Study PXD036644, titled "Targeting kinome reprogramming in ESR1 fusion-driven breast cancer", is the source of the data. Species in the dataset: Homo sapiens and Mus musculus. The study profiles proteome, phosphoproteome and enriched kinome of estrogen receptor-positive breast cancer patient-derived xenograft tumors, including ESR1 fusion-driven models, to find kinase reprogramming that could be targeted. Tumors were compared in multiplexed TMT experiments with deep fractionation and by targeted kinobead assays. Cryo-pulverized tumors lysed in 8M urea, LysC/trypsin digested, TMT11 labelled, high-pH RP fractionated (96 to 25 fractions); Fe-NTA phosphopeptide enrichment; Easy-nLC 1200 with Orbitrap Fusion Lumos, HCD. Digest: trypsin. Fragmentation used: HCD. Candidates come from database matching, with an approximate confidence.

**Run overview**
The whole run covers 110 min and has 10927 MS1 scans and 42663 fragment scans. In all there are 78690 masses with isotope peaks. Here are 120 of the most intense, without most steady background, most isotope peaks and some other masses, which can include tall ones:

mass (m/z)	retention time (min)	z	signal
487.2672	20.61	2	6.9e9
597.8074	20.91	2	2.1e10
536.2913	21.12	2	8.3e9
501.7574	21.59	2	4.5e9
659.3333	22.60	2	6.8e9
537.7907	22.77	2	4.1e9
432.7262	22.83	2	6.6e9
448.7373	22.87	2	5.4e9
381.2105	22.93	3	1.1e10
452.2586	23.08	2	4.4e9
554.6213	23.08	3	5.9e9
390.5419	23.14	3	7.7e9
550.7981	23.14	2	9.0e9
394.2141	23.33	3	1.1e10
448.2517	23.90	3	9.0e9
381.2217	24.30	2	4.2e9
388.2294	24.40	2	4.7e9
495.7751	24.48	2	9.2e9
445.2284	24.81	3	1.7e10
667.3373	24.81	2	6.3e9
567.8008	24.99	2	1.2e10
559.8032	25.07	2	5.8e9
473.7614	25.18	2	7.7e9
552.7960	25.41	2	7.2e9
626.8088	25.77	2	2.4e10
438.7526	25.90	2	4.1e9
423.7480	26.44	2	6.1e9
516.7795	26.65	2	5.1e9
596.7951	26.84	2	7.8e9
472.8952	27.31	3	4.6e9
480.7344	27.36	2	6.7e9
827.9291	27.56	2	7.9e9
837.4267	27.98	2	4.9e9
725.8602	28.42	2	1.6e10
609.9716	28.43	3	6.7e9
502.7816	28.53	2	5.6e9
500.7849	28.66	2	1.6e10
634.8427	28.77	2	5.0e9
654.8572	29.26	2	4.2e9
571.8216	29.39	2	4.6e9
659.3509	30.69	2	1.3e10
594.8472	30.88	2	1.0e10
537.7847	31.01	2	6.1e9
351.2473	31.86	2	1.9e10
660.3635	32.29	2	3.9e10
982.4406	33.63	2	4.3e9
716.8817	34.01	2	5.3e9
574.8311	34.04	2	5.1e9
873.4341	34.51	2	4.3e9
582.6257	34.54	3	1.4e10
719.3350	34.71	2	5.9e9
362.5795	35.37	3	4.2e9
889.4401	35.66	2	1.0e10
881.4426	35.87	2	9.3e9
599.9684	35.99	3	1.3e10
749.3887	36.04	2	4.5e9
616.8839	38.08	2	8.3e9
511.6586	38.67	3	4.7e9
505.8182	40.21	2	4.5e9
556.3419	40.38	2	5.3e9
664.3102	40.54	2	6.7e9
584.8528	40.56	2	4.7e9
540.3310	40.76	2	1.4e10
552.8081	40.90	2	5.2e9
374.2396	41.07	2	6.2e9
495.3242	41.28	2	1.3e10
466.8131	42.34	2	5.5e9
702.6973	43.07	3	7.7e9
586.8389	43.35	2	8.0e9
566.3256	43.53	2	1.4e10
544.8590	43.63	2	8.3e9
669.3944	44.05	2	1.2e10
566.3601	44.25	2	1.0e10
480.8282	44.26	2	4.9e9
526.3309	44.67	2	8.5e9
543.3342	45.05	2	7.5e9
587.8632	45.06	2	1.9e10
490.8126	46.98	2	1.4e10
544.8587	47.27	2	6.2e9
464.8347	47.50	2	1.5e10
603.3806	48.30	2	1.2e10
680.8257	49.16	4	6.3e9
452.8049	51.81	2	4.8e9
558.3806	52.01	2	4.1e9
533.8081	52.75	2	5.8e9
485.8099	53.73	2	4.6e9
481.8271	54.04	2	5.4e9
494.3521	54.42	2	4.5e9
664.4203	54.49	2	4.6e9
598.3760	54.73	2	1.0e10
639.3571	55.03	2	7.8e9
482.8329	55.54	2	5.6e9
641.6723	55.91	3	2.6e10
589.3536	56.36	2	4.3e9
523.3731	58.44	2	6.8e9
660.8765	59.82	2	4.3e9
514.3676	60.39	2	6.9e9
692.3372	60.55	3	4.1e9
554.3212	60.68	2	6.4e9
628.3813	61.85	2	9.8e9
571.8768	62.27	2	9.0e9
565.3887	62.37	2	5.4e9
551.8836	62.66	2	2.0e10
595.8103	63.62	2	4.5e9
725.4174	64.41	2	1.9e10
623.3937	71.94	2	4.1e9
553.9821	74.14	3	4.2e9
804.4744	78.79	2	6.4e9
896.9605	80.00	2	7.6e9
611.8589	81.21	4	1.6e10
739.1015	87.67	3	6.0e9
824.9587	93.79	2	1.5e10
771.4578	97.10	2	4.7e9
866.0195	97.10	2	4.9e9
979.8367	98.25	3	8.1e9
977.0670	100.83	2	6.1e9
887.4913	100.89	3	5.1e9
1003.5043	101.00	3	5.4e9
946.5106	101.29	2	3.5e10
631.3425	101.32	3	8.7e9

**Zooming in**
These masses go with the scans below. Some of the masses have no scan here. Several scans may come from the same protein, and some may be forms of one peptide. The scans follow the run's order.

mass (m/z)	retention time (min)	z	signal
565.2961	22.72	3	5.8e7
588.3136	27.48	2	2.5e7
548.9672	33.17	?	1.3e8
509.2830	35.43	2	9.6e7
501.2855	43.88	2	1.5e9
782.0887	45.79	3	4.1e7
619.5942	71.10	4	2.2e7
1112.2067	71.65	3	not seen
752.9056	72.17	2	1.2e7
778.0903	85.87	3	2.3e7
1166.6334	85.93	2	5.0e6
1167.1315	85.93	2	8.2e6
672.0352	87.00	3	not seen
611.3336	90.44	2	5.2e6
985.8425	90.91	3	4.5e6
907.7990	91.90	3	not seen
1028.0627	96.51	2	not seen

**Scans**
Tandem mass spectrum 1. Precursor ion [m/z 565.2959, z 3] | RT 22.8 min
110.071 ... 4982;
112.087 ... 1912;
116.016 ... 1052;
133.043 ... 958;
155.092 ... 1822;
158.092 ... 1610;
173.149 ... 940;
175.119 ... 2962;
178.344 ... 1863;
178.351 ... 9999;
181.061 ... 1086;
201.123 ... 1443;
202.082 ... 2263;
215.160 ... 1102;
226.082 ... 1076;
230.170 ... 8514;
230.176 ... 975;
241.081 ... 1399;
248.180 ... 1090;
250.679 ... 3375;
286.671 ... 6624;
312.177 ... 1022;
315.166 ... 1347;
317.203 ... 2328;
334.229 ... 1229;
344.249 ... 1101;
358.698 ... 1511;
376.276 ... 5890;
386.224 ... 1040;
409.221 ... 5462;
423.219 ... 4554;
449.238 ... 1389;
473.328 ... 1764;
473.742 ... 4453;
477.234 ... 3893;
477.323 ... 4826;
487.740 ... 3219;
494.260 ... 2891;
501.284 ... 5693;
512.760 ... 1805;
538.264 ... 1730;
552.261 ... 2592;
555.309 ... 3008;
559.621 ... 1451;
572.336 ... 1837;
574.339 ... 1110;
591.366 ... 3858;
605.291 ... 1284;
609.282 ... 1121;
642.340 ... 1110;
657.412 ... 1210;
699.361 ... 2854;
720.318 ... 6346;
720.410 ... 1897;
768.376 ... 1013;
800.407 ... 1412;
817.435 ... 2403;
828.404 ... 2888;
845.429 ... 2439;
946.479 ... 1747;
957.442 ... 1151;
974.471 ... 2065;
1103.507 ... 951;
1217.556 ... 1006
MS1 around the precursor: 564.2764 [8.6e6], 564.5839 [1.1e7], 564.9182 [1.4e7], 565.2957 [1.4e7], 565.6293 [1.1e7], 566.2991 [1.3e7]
Candidate peptides:
1. (+229.16)-RADSGEEENTK(+229.16): 99%
Protein: Protein PBDC1 (PBDC1, Q9BVG4)
Peak identities: 112.09 -> R-NH3 immonium | 230.17 -> intact tag | 286.67 -> b3++ | 358.70 -> b5++ | 376.28 -> y1 | 423.22 -> b6++ | 477.32 -> y2 | 487.74 -> b7++ | 552.26 -> b8++ | 555.31 -> b3-NH3 | 559.62 -> parent-NH3+++ | 572.34 -> b3 | 574.34 -> y3-NH3 | 591.37 -> y3 | 609.28 -> b9++ | 642.34 -> b4-NH3 | 699.36 -> b5-NH3 | 720.41 -> y4 | 817.44 -> a6 | 828.40 -> b6-NH3 | 845.43 -> b6 | 946.48 -> a7 | 957.44 -> b7-NH3 | 974.47 -> b7 | 1103.51 -> b8 | 1217.56 -> b9

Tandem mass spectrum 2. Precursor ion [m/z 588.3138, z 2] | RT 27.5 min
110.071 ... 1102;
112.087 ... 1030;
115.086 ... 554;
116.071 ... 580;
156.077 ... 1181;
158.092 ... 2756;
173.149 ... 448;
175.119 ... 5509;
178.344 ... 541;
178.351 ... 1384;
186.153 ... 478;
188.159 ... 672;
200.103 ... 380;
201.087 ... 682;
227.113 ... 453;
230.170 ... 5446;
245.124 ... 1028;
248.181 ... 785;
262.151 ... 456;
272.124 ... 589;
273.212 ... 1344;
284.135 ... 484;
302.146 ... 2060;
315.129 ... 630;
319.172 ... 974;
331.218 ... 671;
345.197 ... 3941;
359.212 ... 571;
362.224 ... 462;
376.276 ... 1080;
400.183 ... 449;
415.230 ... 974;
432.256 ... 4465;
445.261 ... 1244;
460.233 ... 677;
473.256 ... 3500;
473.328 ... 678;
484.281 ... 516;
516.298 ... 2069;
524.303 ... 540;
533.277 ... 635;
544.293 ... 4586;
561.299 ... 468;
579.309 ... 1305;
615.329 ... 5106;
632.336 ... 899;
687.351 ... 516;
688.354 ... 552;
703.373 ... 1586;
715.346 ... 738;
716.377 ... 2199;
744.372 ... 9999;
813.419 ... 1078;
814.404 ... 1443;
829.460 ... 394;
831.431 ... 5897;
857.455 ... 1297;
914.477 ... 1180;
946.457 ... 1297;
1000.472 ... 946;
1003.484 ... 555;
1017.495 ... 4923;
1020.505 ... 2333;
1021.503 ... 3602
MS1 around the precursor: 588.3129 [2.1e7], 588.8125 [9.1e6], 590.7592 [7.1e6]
Candidate peptides:
1. (+229.16)-DQAAEIGSR: 99%
Protein: Mitochondrial import inner membrane translocase subunit TIM50 (TIMM50, Q3ZCQ8)
Peak identities: 112.09 -> R-NH3 immonium | 158.09 -> y1-NH3 | 175.12 -> y1 | 200.10 -> int(QA) | 201.09 -> int(AE) | 230.17 -> intact tag | 245.12 -> y2-NH3 | 262.15 -> y2 | 272.12 -> int(AAE) | 302.15 -> y3-NH3 | 319.17 -> y3 | 345.20 -> b1 | 400.18 -> int(QAAE) | 415.23 -> y4-NH3 | 432.26 -> y4 | 445.26 -> a2 | 473.26 -> b2 | 516.30 -> a3 | 544.29 -> b3 | 561.30 -> y5 | 579.31 -> parent-H2O++ | 615.33 -> b4 | 632.34 -> y6 | 703.37 -> y7 | 716.38 -> a5 | 744.37 -> b5 | 813.42 -> y8-H2O | 814.40 -> y8-NH3 | 829.46 -> a6 | 831.43 -> y8 | 857.46 -> b6 | 914.48 -> b7

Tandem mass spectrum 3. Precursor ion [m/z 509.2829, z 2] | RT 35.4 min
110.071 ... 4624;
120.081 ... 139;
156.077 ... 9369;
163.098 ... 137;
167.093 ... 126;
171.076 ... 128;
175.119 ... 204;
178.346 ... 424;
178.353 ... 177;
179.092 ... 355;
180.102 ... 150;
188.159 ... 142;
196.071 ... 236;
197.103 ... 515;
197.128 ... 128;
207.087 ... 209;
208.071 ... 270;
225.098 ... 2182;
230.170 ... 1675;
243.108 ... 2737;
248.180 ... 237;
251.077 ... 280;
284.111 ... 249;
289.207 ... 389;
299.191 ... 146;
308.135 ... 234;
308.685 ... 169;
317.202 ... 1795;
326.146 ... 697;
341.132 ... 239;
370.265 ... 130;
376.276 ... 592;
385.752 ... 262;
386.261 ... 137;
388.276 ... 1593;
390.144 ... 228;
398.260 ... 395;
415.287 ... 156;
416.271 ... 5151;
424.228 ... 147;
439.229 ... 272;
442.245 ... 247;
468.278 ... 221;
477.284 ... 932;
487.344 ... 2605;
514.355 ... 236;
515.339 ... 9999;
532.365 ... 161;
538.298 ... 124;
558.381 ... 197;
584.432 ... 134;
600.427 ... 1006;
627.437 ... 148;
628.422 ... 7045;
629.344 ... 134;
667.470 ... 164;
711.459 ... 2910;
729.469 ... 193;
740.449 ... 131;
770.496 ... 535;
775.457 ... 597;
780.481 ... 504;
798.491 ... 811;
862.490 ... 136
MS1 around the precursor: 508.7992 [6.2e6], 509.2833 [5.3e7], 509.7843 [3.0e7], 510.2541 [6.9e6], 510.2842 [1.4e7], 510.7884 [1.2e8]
Candidate peptides:
1. (+229.16)-SVVLM(+15.99)SH: 99%
Protein: Phosphoglycerate kinase 1 (PGK1, P00558) (or a close relative)
Peak identities: 110.07 -> H immonium | 156.08 -> y1 | 225.10 -> y2-H2O | 230.17 -> intact tag | 243.11 -> y2 | 289.21 -> a1 | 317.20 -> b1 | 326.15 -> y3-CH4SO | 388.28 -> a2 | 390.14 -> y3 | 398.26 -> b2-H2O | 416.27 -> b2 | 439.23 -> y4-CH4SO | 477.28 -> parent-CH4SO++ | 487.34 -> a3 | 515.34 -> b3 | 538.30 -> y5-CH4SO | 600.43 -> a4 | 628.42 -> b4 | 711.46 -> b5-CH4SO | 775.46 -> b5 | 798.49 -> b6-CH4SO | 862.49 -> b6

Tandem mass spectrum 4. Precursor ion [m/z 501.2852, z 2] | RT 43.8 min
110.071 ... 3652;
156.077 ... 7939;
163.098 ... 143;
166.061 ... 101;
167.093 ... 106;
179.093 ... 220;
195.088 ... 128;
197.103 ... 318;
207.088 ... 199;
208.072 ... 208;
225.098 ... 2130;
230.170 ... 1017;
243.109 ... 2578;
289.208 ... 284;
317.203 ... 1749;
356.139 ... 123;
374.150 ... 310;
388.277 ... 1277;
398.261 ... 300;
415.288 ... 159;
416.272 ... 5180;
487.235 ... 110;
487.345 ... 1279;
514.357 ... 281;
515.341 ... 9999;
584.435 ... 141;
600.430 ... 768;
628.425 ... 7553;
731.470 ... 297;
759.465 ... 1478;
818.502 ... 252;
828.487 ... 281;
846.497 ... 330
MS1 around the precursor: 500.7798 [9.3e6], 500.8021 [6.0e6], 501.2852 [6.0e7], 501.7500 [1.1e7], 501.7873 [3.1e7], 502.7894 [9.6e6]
Relative to scan 3, the neutral mass is about 16.00 Da lighter. Recurring here: that scan's b1, b2, b3, b4, y1 and y2. Moved by the same mass: scan 3's b5 to 759.47, b6 to 846.50, y3 to 374.15.
Candidate peptides:
1. (+229.16)-SVVLMSH: 99%
Protein: Phosphoglycerate kinase 1 (PGK1, P00558) (or a close relative)
Peak identities: 110.07 -> H immonium | 156.08 -> y1 | 225.10 -> y2-H2O | 230.17 -> intact tag | 243.11 -> y2 | 289.21 -> a1 | 317.20 -> b1 | 356.14 -> y3-H2O | 374.15 -> y3 | 388.28 -> a2 | 398.26 -> b2-H2O | 416.27 -> b2 | 487.24 -> y4 | 487.35 -> a3 | 515.34 -> b3 | 600.43 -> a4 | 628.43 -> b4 | 731.47 -> a5 | 759.47 -> b5 | 818.50 -> a6 | 828.49 -> b6-H2O | 846.50 -> b6

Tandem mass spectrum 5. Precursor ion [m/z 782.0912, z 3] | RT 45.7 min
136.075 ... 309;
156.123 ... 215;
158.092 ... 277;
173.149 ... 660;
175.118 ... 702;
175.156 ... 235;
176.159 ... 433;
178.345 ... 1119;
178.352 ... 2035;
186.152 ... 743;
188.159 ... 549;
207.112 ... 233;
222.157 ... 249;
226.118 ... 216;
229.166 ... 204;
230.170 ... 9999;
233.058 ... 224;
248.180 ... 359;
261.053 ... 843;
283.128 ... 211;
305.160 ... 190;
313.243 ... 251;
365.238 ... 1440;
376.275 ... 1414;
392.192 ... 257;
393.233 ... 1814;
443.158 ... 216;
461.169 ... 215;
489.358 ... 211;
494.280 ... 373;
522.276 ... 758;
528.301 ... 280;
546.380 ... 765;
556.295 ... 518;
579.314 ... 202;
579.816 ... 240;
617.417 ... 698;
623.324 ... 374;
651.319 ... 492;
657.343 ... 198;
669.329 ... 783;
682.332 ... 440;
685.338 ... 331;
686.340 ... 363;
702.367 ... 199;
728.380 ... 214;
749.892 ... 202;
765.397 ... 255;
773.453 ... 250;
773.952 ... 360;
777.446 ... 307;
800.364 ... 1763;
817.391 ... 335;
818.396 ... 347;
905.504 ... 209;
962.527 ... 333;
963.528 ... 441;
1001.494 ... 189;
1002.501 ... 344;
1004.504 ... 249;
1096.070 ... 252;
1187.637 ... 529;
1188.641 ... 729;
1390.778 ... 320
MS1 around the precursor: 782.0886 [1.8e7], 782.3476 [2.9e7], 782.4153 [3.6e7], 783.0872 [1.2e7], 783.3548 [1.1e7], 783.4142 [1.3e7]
Candidate peptides:
1. (+229.16)-YYEDK(+229.16)PQGGAC(+57.02)AGLK(+229.16): 99%
Protein: Cytochrome c oxidase assembly factor 5 (COA5, Q86WW8)
Peak identities: 136.08 -> Y immonium | 230.17 -> intact tag | 365.24 -> a1 | 376.28 -> y1 | 393.23 -> b1 | 489.36 -> y2 | 528.30 -> a2 | 546.38 -> y3 | 556.30 -> b2 | 579.31 -> b5++ | 579.82 -> b5++ 13C | 617.42 -> y4 | 657.34 -> a3 | 685.34 -> b3 | 765.40 -> int(YEDK(+229.16)) | 777.45 -> y5 | 800.36 -> b4 | 905.50 -> y7 | 962.53 -> y8 | 1187.64 -> y10 | 1188.64 -> y10 13C

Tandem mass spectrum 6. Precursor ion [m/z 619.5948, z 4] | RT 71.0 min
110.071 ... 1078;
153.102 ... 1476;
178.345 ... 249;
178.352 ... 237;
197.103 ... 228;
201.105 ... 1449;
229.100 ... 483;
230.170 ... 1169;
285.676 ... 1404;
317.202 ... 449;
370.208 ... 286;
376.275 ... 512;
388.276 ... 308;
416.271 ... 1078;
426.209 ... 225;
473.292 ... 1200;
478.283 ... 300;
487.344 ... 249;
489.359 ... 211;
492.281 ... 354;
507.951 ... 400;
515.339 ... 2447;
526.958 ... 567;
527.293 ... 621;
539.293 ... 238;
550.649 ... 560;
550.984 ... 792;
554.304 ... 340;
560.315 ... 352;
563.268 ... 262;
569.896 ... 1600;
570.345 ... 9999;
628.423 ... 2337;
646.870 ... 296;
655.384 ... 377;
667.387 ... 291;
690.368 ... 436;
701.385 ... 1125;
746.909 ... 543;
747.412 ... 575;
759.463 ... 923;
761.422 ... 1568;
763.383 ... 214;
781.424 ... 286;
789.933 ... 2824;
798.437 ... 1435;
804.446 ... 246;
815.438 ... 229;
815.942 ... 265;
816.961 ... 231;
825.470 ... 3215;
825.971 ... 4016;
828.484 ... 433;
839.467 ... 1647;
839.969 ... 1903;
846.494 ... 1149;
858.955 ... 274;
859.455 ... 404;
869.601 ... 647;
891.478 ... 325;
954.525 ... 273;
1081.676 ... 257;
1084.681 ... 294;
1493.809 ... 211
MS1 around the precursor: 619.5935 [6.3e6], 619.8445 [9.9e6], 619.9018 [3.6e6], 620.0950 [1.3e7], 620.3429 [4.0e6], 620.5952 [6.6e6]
Compared with scan 4, the neutral mass is about 1473.79 Da heavier. The peaks in common include that scan's b1, b2, b3, b4, b5 and b6.
Candidate peptides:
1. (+229.16)-SVVLMSHLGRPDGVPMPD(-18.01)K(+229.16): 90%
Protein: Phosphoglycerate kinase 1 (PGK1, P00558)
Peak identities: 110.07 -> H immonium | 201.11 -> int(PM-CO) | 229.10 -> int(PM) | 230.17 -> intact tag | 285.68 -> y3++ | 317.20 -> b1 | 376.28 -> y1 | 388.28 -> a2 | 416.27 -> b2 | 426.21 -> int(GRPD) | 473.29 -> y2 | 487.34 -> a3 | 492.28 -> b7++ | 507.95 -> b12+++ | 515.34 -> b3 | 526.96 -> b13+++ | 527.29 -> b13+++ 13C | 570.35 -> y3 | 628.42 -> b4 | 646.87 -> b10-NH3++ | 655.38 -> b10++ | 690.37 -> y11++ | 701.39 -> y4 | 746.91 -> y12++ | 747.41 -> y12++ 13C | 759.46 -> b5 | 761.42 -> b12++ | 789.93 -> b13++ | 798.44 -> y5 | 815.44 -> y13++ | 815.94 -> y13++ 13C | 828.48 -> b6-H2O | 839.47 -> b14++ | 839.97 -> b14++ 13C | 846.49 -> b6 | 858.96 -> y14++ | 859.46 -> y14++ 13C | 954.53 -> y7

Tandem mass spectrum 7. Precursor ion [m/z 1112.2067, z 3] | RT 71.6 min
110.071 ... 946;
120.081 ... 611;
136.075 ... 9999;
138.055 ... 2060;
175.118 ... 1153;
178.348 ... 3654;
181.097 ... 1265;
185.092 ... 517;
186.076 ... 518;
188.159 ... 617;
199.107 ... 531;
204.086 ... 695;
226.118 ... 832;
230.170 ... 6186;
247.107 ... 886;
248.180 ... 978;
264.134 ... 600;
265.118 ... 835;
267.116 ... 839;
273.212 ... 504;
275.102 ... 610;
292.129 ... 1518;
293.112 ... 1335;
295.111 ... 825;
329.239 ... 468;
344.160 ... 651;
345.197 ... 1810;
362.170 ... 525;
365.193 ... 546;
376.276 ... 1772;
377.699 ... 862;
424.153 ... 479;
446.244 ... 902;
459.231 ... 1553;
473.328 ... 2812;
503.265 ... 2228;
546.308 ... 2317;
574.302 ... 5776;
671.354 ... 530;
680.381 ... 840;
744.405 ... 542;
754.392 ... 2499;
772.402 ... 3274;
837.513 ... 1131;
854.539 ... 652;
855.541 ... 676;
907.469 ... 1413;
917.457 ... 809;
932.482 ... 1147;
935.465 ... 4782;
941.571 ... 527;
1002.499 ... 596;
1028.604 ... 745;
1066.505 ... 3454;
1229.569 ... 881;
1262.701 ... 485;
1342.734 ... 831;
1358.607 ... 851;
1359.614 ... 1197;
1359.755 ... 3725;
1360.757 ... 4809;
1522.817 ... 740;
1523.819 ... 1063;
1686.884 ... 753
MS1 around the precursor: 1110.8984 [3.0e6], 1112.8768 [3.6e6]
Candidate peptides:
1. (+229.16)-DTGAPTYMYEYQYYPSFSSPQRPK(+229.16): 99%
Protein: Carboxylesterase 1F (Ces1f, Q91WU0, Mus musculus)
Peak identities: 120.08 -> F immonium | 136.08 -> Y immonium | 181.10 -> int(PT-H2O) | 185.09 -> int(PS) | 199.11 -> int(PT) | 226.12 -> int(PQ) | 230.17 -> intact tag | 247.11 -> int(TY-H2O) | 264.13 -> int(YQ-CO) | 265.12 -> int(TY) | 267.12 -> int(YM-CO) | 275.10 -> int(YE-H2O) | 292.13 -> int(YQ) | 293.11 -> int(YE) | 295.11 -> int(YM) | 344.16 -> int(PTY-H2O) | 345.20 -> b1 | 362.17 -> int(PTY) | 376.28 -> y1 | 424.15 -> int(MYE) | 446.24 -> b2 | 473.33 -> y2 | 503.27 -> b3 | 546.31 -> a4 | 574.30 -> b4 | 671.35 -> b5 | 680.38 -> y10++ | 744.41 -> a6 | 754.39 -> b6-H2O | 772.40 -> b6 | 837.51 -> y5-NH3 | 854.54 -> y5 | 855.54 -> y5 13C | 907.47 -> y13++ | 917.46 -> b7-H2O | 935.47 -> b7 | 941.57 -> y6 | 1028.60 -> y7 | 1066.51 -> b8 | 1229.57 -> b9 | 1262.70 -> y9 | 1342.73 -> y10-NH3 | 1358.61 -> b10 | 1359.61 -> b10 13C | 1359.76 -> y10 | 1360.76 -> y10 13C | 1522.82 -> y11 | 1523.82 -> y11 13C

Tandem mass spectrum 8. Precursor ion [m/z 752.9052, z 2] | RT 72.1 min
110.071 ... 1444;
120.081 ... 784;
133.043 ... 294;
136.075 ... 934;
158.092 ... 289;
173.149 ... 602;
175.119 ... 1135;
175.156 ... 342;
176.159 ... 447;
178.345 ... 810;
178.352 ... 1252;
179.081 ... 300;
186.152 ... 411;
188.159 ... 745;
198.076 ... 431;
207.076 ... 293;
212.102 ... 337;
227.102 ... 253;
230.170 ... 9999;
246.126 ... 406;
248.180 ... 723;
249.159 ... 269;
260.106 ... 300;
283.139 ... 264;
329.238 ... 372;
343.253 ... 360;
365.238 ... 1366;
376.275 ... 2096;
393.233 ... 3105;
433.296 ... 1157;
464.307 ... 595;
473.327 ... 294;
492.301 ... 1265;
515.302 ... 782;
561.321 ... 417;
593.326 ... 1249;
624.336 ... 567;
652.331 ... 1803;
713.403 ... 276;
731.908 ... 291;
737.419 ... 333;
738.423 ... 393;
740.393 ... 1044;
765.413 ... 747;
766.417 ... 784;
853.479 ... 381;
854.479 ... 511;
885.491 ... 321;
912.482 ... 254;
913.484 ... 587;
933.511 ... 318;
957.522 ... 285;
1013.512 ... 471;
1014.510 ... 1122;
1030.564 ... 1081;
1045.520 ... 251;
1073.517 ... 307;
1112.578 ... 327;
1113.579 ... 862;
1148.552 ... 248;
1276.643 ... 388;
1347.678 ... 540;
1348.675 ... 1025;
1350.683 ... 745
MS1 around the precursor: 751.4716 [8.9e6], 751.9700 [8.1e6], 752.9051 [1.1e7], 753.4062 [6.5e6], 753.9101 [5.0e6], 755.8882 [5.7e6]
Candidate peptides:
1. (+229.16)-YVC(+57.02)LFC(+57.02)GK(+229.16): 99%
Protein: Ubiquitin carboxyl-terminal hydrolase 34 (USP34, Q70CQ2)
Peak identities: 120.08 -> F immonium | 133.04 -> C(cam) immonium | 136.08 -> Y immonium | 230.17 -> intact tag | 365.24 -> a1 | 376.28 -> y1 | 393.23 -> b1 | 433.30 -> y2 | 464.31 -> a2 | 492.30 -> b2 | 593.33 -> y3 | 624.34 -> a3 | 652.33 -> b3 | 737.42 -> a4 | 740.39 -> y4 | 765.41 -> b4 | 853.48 -> y5 | 912.48 -> b5 | 1013.51 -> y6 | 1112.58 -> y7

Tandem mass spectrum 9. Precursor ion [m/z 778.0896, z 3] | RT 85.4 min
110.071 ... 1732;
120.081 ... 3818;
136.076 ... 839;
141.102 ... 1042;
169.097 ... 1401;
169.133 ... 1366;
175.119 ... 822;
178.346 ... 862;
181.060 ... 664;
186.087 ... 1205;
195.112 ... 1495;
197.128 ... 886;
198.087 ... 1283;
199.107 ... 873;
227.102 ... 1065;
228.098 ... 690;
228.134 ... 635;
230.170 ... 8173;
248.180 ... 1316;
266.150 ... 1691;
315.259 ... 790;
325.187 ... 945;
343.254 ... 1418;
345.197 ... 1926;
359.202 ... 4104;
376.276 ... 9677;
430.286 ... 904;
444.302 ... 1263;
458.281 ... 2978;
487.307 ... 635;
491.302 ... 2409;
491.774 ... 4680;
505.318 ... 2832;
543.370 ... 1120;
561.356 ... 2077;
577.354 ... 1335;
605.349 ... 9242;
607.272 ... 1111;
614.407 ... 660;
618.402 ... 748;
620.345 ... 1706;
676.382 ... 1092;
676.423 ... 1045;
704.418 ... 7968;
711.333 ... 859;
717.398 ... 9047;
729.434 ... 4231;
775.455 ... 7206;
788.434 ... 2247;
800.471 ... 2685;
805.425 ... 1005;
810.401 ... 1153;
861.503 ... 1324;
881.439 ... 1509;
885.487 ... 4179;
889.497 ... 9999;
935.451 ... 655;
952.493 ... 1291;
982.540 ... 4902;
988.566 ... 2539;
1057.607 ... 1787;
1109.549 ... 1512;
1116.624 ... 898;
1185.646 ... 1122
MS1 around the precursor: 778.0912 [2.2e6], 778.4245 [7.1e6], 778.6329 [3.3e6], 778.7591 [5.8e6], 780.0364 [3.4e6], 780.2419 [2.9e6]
Candidate peptides:
1. (+229.16)-DLFVANVQSFPPAPEDK(+229.16): 99%
Protein: Beta-arrestin-1 (ARRB1, P49407)
Peak identities: 120.08 -> F immonium | 141.10 -> int(PA-CO) | 169.10 -> int(PA) | 186.09 -> int(AN) | 195.11 -> int(PP) | 199.11 -> int(PE-CO) | 227.10 -> int(PE) | 228.13 -> int(VQ) | 230.17 -> intact tag | 266.15 -> int(PPA) | 345.20 -> b1 | 359.20 -> y4++ | 376.28 -> y1 | 430.29 -> a2 | 458.28 -> b2 | 491.30 -> y2 | 491.77 -> y7++ | 577.35 -> a3 | 605.35 -> b3 | 607.27 -> int(PPAPED) | 620.35 -> y3 | 676.42 -> a4 | 704.42 -> b4 | 717.40 -> y4 | 775.46 -> b5 | 788.43 -> y5 | 861.50 -> a6 | 885.49 -> y6 | 889.50 -> b6 | 982.54 -> y7 | 988.57 -> b7 | 1116.62 -> b8 | 1185.65 -> b9-H2O

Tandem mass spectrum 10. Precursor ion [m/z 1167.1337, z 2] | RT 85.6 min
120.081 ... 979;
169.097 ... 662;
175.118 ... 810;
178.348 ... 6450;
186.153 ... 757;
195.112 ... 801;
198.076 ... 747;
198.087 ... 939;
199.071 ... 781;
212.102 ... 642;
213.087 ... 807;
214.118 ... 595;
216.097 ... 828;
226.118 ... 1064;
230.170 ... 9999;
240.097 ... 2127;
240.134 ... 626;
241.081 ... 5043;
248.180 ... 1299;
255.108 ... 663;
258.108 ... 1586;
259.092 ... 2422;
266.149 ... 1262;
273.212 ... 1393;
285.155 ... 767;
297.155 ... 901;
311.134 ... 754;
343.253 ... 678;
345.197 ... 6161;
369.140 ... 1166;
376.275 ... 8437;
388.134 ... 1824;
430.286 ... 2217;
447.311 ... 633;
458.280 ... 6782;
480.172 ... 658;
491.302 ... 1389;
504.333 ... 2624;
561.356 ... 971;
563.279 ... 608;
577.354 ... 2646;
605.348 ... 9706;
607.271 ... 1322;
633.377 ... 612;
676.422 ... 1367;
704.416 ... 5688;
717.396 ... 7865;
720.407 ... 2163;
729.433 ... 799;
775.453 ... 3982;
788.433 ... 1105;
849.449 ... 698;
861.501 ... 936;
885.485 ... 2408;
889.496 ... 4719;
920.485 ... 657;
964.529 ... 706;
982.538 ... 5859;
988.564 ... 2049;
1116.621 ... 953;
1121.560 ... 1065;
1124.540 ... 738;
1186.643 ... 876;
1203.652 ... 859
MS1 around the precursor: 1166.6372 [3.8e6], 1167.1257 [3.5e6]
Candidate peptides:
1. (+229.16)-DLFVANVQSFPPAPEDK(+229.16) via the M+1 peak: 99%
Protein: Beta-arrestin-1 (ARRB1, P49407)
Peak identities: 120.08 -> F immonium | 169.10 -> int(PA) | 195.11 -> int(PP) | 198.09 -> int(QS-H2O) | 214.12 -> int(NV) | 216.10 -> int(QS) | 230.17 -> intact tag | 266.15 -> int(PPA) | 285.16 -> int(VAN) | 345.20 -> b1 | 376.28 -> y1 | 430.29 -> a2 | 458.28 -> b2 | 491.30 -> y2 | 577.35 -> a3 | 605.35 -> b3 | 607.27 -> int(PPAPED) | 676.42 -> a4 | 704.42 -> b4 | 717.40 -> y4 | 775.45 -> b5 | 788.43 -> y5 | 861.50 -> a6 | 885.49 -> y6 | 889.50 -> b6 | 964.53 -> y7-H2O | 982.54 -> y7 | 988.56 -> b7 | 1116.62 -> b8 | 1203.65 -> b9

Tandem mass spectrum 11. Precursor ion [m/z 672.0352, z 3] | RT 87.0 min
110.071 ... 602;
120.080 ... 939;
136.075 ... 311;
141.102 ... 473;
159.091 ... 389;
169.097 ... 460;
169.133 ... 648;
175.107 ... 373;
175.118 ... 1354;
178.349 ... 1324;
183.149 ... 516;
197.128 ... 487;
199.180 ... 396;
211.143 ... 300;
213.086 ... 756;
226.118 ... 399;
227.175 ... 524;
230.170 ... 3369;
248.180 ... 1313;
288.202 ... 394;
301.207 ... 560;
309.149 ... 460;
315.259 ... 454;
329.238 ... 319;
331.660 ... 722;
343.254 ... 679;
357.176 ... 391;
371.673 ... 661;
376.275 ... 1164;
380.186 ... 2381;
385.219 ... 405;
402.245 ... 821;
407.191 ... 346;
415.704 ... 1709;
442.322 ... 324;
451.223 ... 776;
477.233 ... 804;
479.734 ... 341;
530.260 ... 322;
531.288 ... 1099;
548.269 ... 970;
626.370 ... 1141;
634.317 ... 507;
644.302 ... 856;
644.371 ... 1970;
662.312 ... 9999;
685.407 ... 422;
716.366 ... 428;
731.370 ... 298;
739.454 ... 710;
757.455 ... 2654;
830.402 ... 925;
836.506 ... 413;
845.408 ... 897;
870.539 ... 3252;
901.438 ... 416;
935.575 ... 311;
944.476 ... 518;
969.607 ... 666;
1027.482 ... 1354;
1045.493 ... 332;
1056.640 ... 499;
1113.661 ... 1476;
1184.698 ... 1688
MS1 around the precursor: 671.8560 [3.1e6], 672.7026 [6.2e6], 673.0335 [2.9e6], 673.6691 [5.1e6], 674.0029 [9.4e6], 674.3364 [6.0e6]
Candidate peptides: no reliable match

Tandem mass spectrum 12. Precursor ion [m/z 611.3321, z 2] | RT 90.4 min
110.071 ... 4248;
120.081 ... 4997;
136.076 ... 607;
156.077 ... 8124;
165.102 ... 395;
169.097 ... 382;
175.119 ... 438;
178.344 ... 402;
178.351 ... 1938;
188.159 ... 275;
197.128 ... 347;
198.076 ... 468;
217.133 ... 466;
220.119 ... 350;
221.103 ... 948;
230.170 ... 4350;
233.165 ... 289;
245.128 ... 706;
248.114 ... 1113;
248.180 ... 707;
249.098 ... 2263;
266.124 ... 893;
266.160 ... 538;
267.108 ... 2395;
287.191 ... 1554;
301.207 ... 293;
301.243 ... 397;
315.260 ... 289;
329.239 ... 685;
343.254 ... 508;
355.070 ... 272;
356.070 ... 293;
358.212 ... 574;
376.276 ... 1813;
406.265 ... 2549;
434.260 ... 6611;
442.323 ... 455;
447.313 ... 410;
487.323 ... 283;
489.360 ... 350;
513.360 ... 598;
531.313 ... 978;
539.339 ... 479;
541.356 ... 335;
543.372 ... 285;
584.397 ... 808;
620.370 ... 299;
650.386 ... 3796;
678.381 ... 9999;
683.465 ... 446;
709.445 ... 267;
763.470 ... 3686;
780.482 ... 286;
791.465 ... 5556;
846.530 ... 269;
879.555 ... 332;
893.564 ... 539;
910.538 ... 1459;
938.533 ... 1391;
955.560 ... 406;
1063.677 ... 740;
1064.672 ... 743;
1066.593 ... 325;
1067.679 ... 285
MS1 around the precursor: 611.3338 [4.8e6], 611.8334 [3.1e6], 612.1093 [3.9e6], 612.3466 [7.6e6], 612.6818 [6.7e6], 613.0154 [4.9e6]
Candidate peptides:
1. (+229.16)-GFPFLFQH: 99%
Protein: Ubiquitin carboxyl-terminal hydrolase 34 (USP34, Q70CQ2)
Peak identities: 110.07 -> H immonium | 120.08 -> F immonium | 156.08 -> y1 | 217.13 -> int(FP-CO) | 230.17 -> intact tag | 245.13 -> int(FP) | 266.12 -> y2-H2O | 267.11 -> y2-NH3 | 287.19 -> b1 | 358.21 -> int(PFL) | 406.27 -> a2 | 434.26 -> b2 | 531.31 -> b3 | 650.39 -> a4 | 678.38 -> b4 | 763.47 -> a5 | 791.47 -> b5 | 910.54 -> a6 | 938.53 -> b6 | 1066.59 -> b7

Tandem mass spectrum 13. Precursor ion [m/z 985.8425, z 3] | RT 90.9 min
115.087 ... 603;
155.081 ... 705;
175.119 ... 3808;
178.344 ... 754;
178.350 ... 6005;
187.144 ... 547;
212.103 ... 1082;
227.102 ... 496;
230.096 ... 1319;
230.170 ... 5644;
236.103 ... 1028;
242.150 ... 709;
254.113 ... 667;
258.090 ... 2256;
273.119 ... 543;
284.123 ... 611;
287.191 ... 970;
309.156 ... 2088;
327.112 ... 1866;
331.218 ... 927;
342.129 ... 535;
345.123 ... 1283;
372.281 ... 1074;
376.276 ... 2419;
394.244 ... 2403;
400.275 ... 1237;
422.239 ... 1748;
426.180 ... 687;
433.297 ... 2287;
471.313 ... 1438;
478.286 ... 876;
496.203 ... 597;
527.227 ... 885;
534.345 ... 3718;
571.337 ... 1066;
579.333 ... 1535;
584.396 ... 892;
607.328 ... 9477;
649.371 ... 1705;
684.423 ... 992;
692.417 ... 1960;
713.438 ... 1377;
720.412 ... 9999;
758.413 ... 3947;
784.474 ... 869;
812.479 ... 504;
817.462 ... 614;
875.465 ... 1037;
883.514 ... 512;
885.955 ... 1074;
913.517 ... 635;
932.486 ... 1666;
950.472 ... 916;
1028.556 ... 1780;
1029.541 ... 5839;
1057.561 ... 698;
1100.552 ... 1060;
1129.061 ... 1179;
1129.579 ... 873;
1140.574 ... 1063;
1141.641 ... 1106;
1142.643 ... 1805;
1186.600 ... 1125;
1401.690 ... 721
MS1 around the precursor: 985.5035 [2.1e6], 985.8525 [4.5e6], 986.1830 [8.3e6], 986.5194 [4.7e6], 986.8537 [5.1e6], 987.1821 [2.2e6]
Candidate peptides:
1. (+229.16)-TFEIPPNLPC(+57.02)SVTLQPGPEDTGK(+229.16): 90%
Protein: Beta-arrestin-1 (ARRB1, P49407)
Peak identities: 155.08 -> int(PG) | 212.10 -> int(PN) | 227.10 -> int(PE) | 230.10 -> int(PC(+57.02)-CO) | 230.17 -> intact tag | 242.15 -> int(LQ) | 258.09 -> int(PC(+57.02)) | 284.12 -> int(GPE) | 309.16 -> int(PPN) | 327.11 -> int(PC(+57.02)S-H2O) | 331.22 -> b1 | 342.13 -> int(PED) | 345.12 -> int(PC(+57.02)S) | 376.28 -> y1 | 422.24 -> int(IPPN) | 433.30 -> y2 | 478.29 -> b2 | 496.20 -> int(PGPED) | 534.35 -> y3 | 579.33 -> a3 | 607.33 -> b3 | 649.37 -> y4 | 692.42 -> a4 | 720.41 -> b4 | 817.46 -> b5 | 875.47 -> y6 | 932.49 -> y7 | 1028.56 -> b7 | 1029.54 -> y8 | 1140.57 -> y9-NH3 | 1141.64 -> b8

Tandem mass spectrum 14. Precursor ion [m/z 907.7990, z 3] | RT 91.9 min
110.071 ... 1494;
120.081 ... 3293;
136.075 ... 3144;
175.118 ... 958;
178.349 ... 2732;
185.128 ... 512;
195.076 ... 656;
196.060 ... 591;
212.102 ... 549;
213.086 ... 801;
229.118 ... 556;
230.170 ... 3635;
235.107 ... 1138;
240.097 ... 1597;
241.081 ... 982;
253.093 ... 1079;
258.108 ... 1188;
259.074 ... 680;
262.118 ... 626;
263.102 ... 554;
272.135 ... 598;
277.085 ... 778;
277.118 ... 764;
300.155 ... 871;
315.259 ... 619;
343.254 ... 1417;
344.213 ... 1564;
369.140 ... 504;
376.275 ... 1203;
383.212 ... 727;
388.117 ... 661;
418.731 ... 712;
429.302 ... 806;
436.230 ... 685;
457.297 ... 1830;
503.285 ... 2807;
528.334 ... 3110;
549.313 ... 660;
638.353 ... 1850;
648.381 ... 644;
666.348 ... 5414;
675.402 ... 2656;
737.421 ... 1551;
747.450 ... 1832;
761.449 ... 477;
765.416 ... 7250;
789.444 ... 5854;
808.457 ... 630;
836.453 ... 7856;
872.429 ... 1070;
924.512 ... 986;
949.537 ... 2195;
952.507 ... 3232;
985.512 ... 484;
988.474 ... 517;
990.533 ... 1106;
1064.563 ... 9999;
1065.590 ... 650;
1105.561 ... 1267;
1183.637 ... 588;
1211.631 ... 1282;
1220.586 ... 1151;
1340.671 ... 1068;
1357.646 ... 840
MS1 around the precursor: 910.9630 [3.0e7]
Candidate peptides:
1. (+229.16)-NIAFNYILADHDDQDVVLFNR: 99%
Protein: Ubiquitin carboxyl-terminal hydrolase 34 (USP34, Q70CQ2)
Peak identities: 110.07 -> H immonium | 120.08 -> F immonium | 136.08 -> Y immonium | 175.12 -> y1 | 230.17 -> intact tag | 272.14 -> y2-NH3 | 300.16 -> int(LAD) | 344.21 -> b1 | 429.30 -> a2 | 436.23 -> y3 | 457.30 -> b2 | 528.33 -> b3 | 549.31 -> y4 | 648.38 -> y5 | 675.40 -> b4 | 747.45 -> y6 | 761.45 -> a5 | 789.44 -> b5 | 924.51 -> a6 | 952.51 -> b6 | 990.53 -> y8 | 1065.59 -> b7 | 1105.56 -> y9 | 1220.59 -> y10 | 1357.65 -> y11

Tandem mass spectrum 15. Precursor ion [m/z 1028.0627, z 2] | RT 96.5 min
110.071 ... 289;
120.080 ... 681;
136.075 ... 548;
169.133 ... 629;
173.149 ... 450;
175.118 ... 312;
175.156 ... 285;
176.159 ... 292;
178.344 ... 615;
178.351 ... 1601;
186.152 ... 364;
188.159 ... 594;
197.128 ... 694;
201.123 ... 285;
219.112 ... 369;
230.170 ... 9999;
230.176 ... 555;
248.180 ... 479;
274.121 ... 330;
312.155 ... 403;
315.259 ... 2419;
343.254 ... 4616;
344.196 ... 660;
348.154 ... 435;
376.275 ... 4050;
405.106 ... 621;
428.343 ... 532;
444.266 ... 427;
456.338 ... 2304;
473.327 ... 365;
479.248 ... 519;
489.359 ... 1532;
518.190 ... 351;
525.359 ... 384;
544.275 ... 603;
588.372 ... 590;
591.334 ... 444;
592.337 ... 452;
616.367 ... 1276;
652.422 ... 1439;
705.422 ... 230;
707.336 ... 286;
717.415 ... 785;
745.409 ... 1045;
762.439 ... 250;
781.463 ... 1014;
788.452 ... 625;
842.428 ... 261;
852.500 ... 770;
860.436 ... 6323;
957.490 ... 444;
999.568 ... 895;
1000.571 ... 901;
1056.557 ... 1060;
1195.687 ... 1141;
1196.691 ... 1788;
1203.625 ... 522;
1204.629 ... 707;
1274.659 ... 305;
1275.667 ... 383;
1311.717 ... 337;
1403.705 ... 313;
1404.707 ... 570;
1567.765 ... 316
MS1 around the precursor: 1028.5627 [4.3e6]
Candidate peptides:
1. (+229.16)-LLC(+57.02)EDPVFAEYIK(+229.16): 99%
Protein: Ubiquitin carboxyl-terminal hydrolase 34 (USP34, Q70CQ2)
Peak identities: 120.08 -> F immonium | 136.08 -> Y immonium | 169.13 -> int(PV-CO) | 197.13 -> int(PV) | 219.11 -> int(FA) | 230.17 -> intact tag | 274.12 -> int(LC(+57.02)) | 312.16 -> int(DPV) | 315.26 -> a1 | 343.25 -> b1 | 344.20 -> int(PVF) | 348.15 -> int(FAE) | 376.28 -> y1 | 405.11 -> int(C(+57.02)ED) | 428.34 -> a2 | 456.34 -> b2 | 489.36 -> y2 | 518.19 -> int(LC(+57.02)ED) | 544.28 -> int(PVFAE) | 588.37 -> a3 | 616.37 -> b3 | 652.42 -> y3 | 707.34 -> int(PVFAEY) | 717.42 -> a4 | 745.41 -> b4 | 781.46 -> y4 | 842.43 -> b5-H2O | 852.50 -> y5 | 860.44 -> b5 | 957.49 -> b6 | 999.57 -> y6 | 1000.57 -> y6 13C | 1056.56 -> b7 | 1195.69 -> y8 | 1203.63 -> b8 | 1204.63 -> b8 13C | 1274.66 -> b9 | 1275.67 -> b9 13C | 1403.71 -> b10

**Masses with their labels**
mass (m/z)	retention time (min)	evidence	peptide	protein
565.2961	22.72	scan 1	(+229.16)-RADSGEEENTK(+229.16)	PBDC1
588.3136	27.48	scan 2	(+229.16)-DQAAEIGSR	TIMM50
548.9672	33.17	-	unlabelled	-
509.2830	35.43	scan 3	(+229.16)-SVVLM(+15.99)SH	PGK1 (or a close relative)
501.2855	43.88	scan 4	(+229.16)-SVVLMSH	PGK1 (or a close relative)
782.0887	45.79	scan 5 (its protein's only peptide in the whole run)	(+229.16)-YYEDK(+229.16)PQGGAC(+57.02)AGLK(+229.16)	COA5 (rests on one peptide)
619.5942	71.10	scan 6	(+229.16)-SVVLMSHLGRPDGVPMPD(-18.01)K(+229.16)	PGK1
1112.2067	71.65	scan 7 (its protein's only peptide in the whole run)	(+229.16)-DTGAPTYMYEYQYYPSFSSPQRPK(+229.16)	Ces1f (rests on one peptide)
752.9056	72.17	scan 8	(+229.16)-YVC(+57.02)LFC(+57.02)GK(+229.16)	USP34
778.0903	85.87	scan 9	(+229.16)-DLFVANVQSFPPAPEDK(+229.16)	ARRB1
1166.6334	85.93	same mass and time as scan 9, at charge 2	(+229.16)-DLFVANVQSFPPAPEDK(+229.16)	ARRB1
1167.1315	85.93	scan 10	(+229.16)-DLFVANVQSFPPAPEDK(+229.16) via the M+1 peak	ARRB1
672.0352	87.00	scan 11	unlabelled	-
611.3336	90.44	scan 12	(+229.16)-GFPFLFQH	USP34
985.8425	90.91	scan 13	(+229.16)-TFEIPPNLPC(+57.02)SVTLQPGPEDTGK(+229.16)	ARRB1
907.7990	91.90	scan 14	(+229.16)-NIAFNYILADHDDQDVVLFNR	USP34
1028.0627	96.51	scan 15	(+229.16)-LLC(+57.02)EDPVFAEYIK(+229.16)	USP34

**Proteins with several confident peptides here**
- Scans 3, 4 and 6: 2 peptides of Phosphoglycerate kinase 1 (PGK1, P00558). These scans cover residues 57-75 of its 417 residues. 1 of the peptides could also come from a close relative.
- Scans 8, 12, 14 and 15: 4 peptides of Ubiquitin carboxyl-terminal hydrolase 34 (USP34, Q70CQ2). These scans cover residues 212-219, 2549-2556, 2828-2848 and 3206-3218 of its 3546 residues.
- Scans 9, 10 and 13: 2 peptides of Beta-arrestin-1 (ARRB1, P49407). These scans cover residues 78-94 and 116-138 of its 418 residues.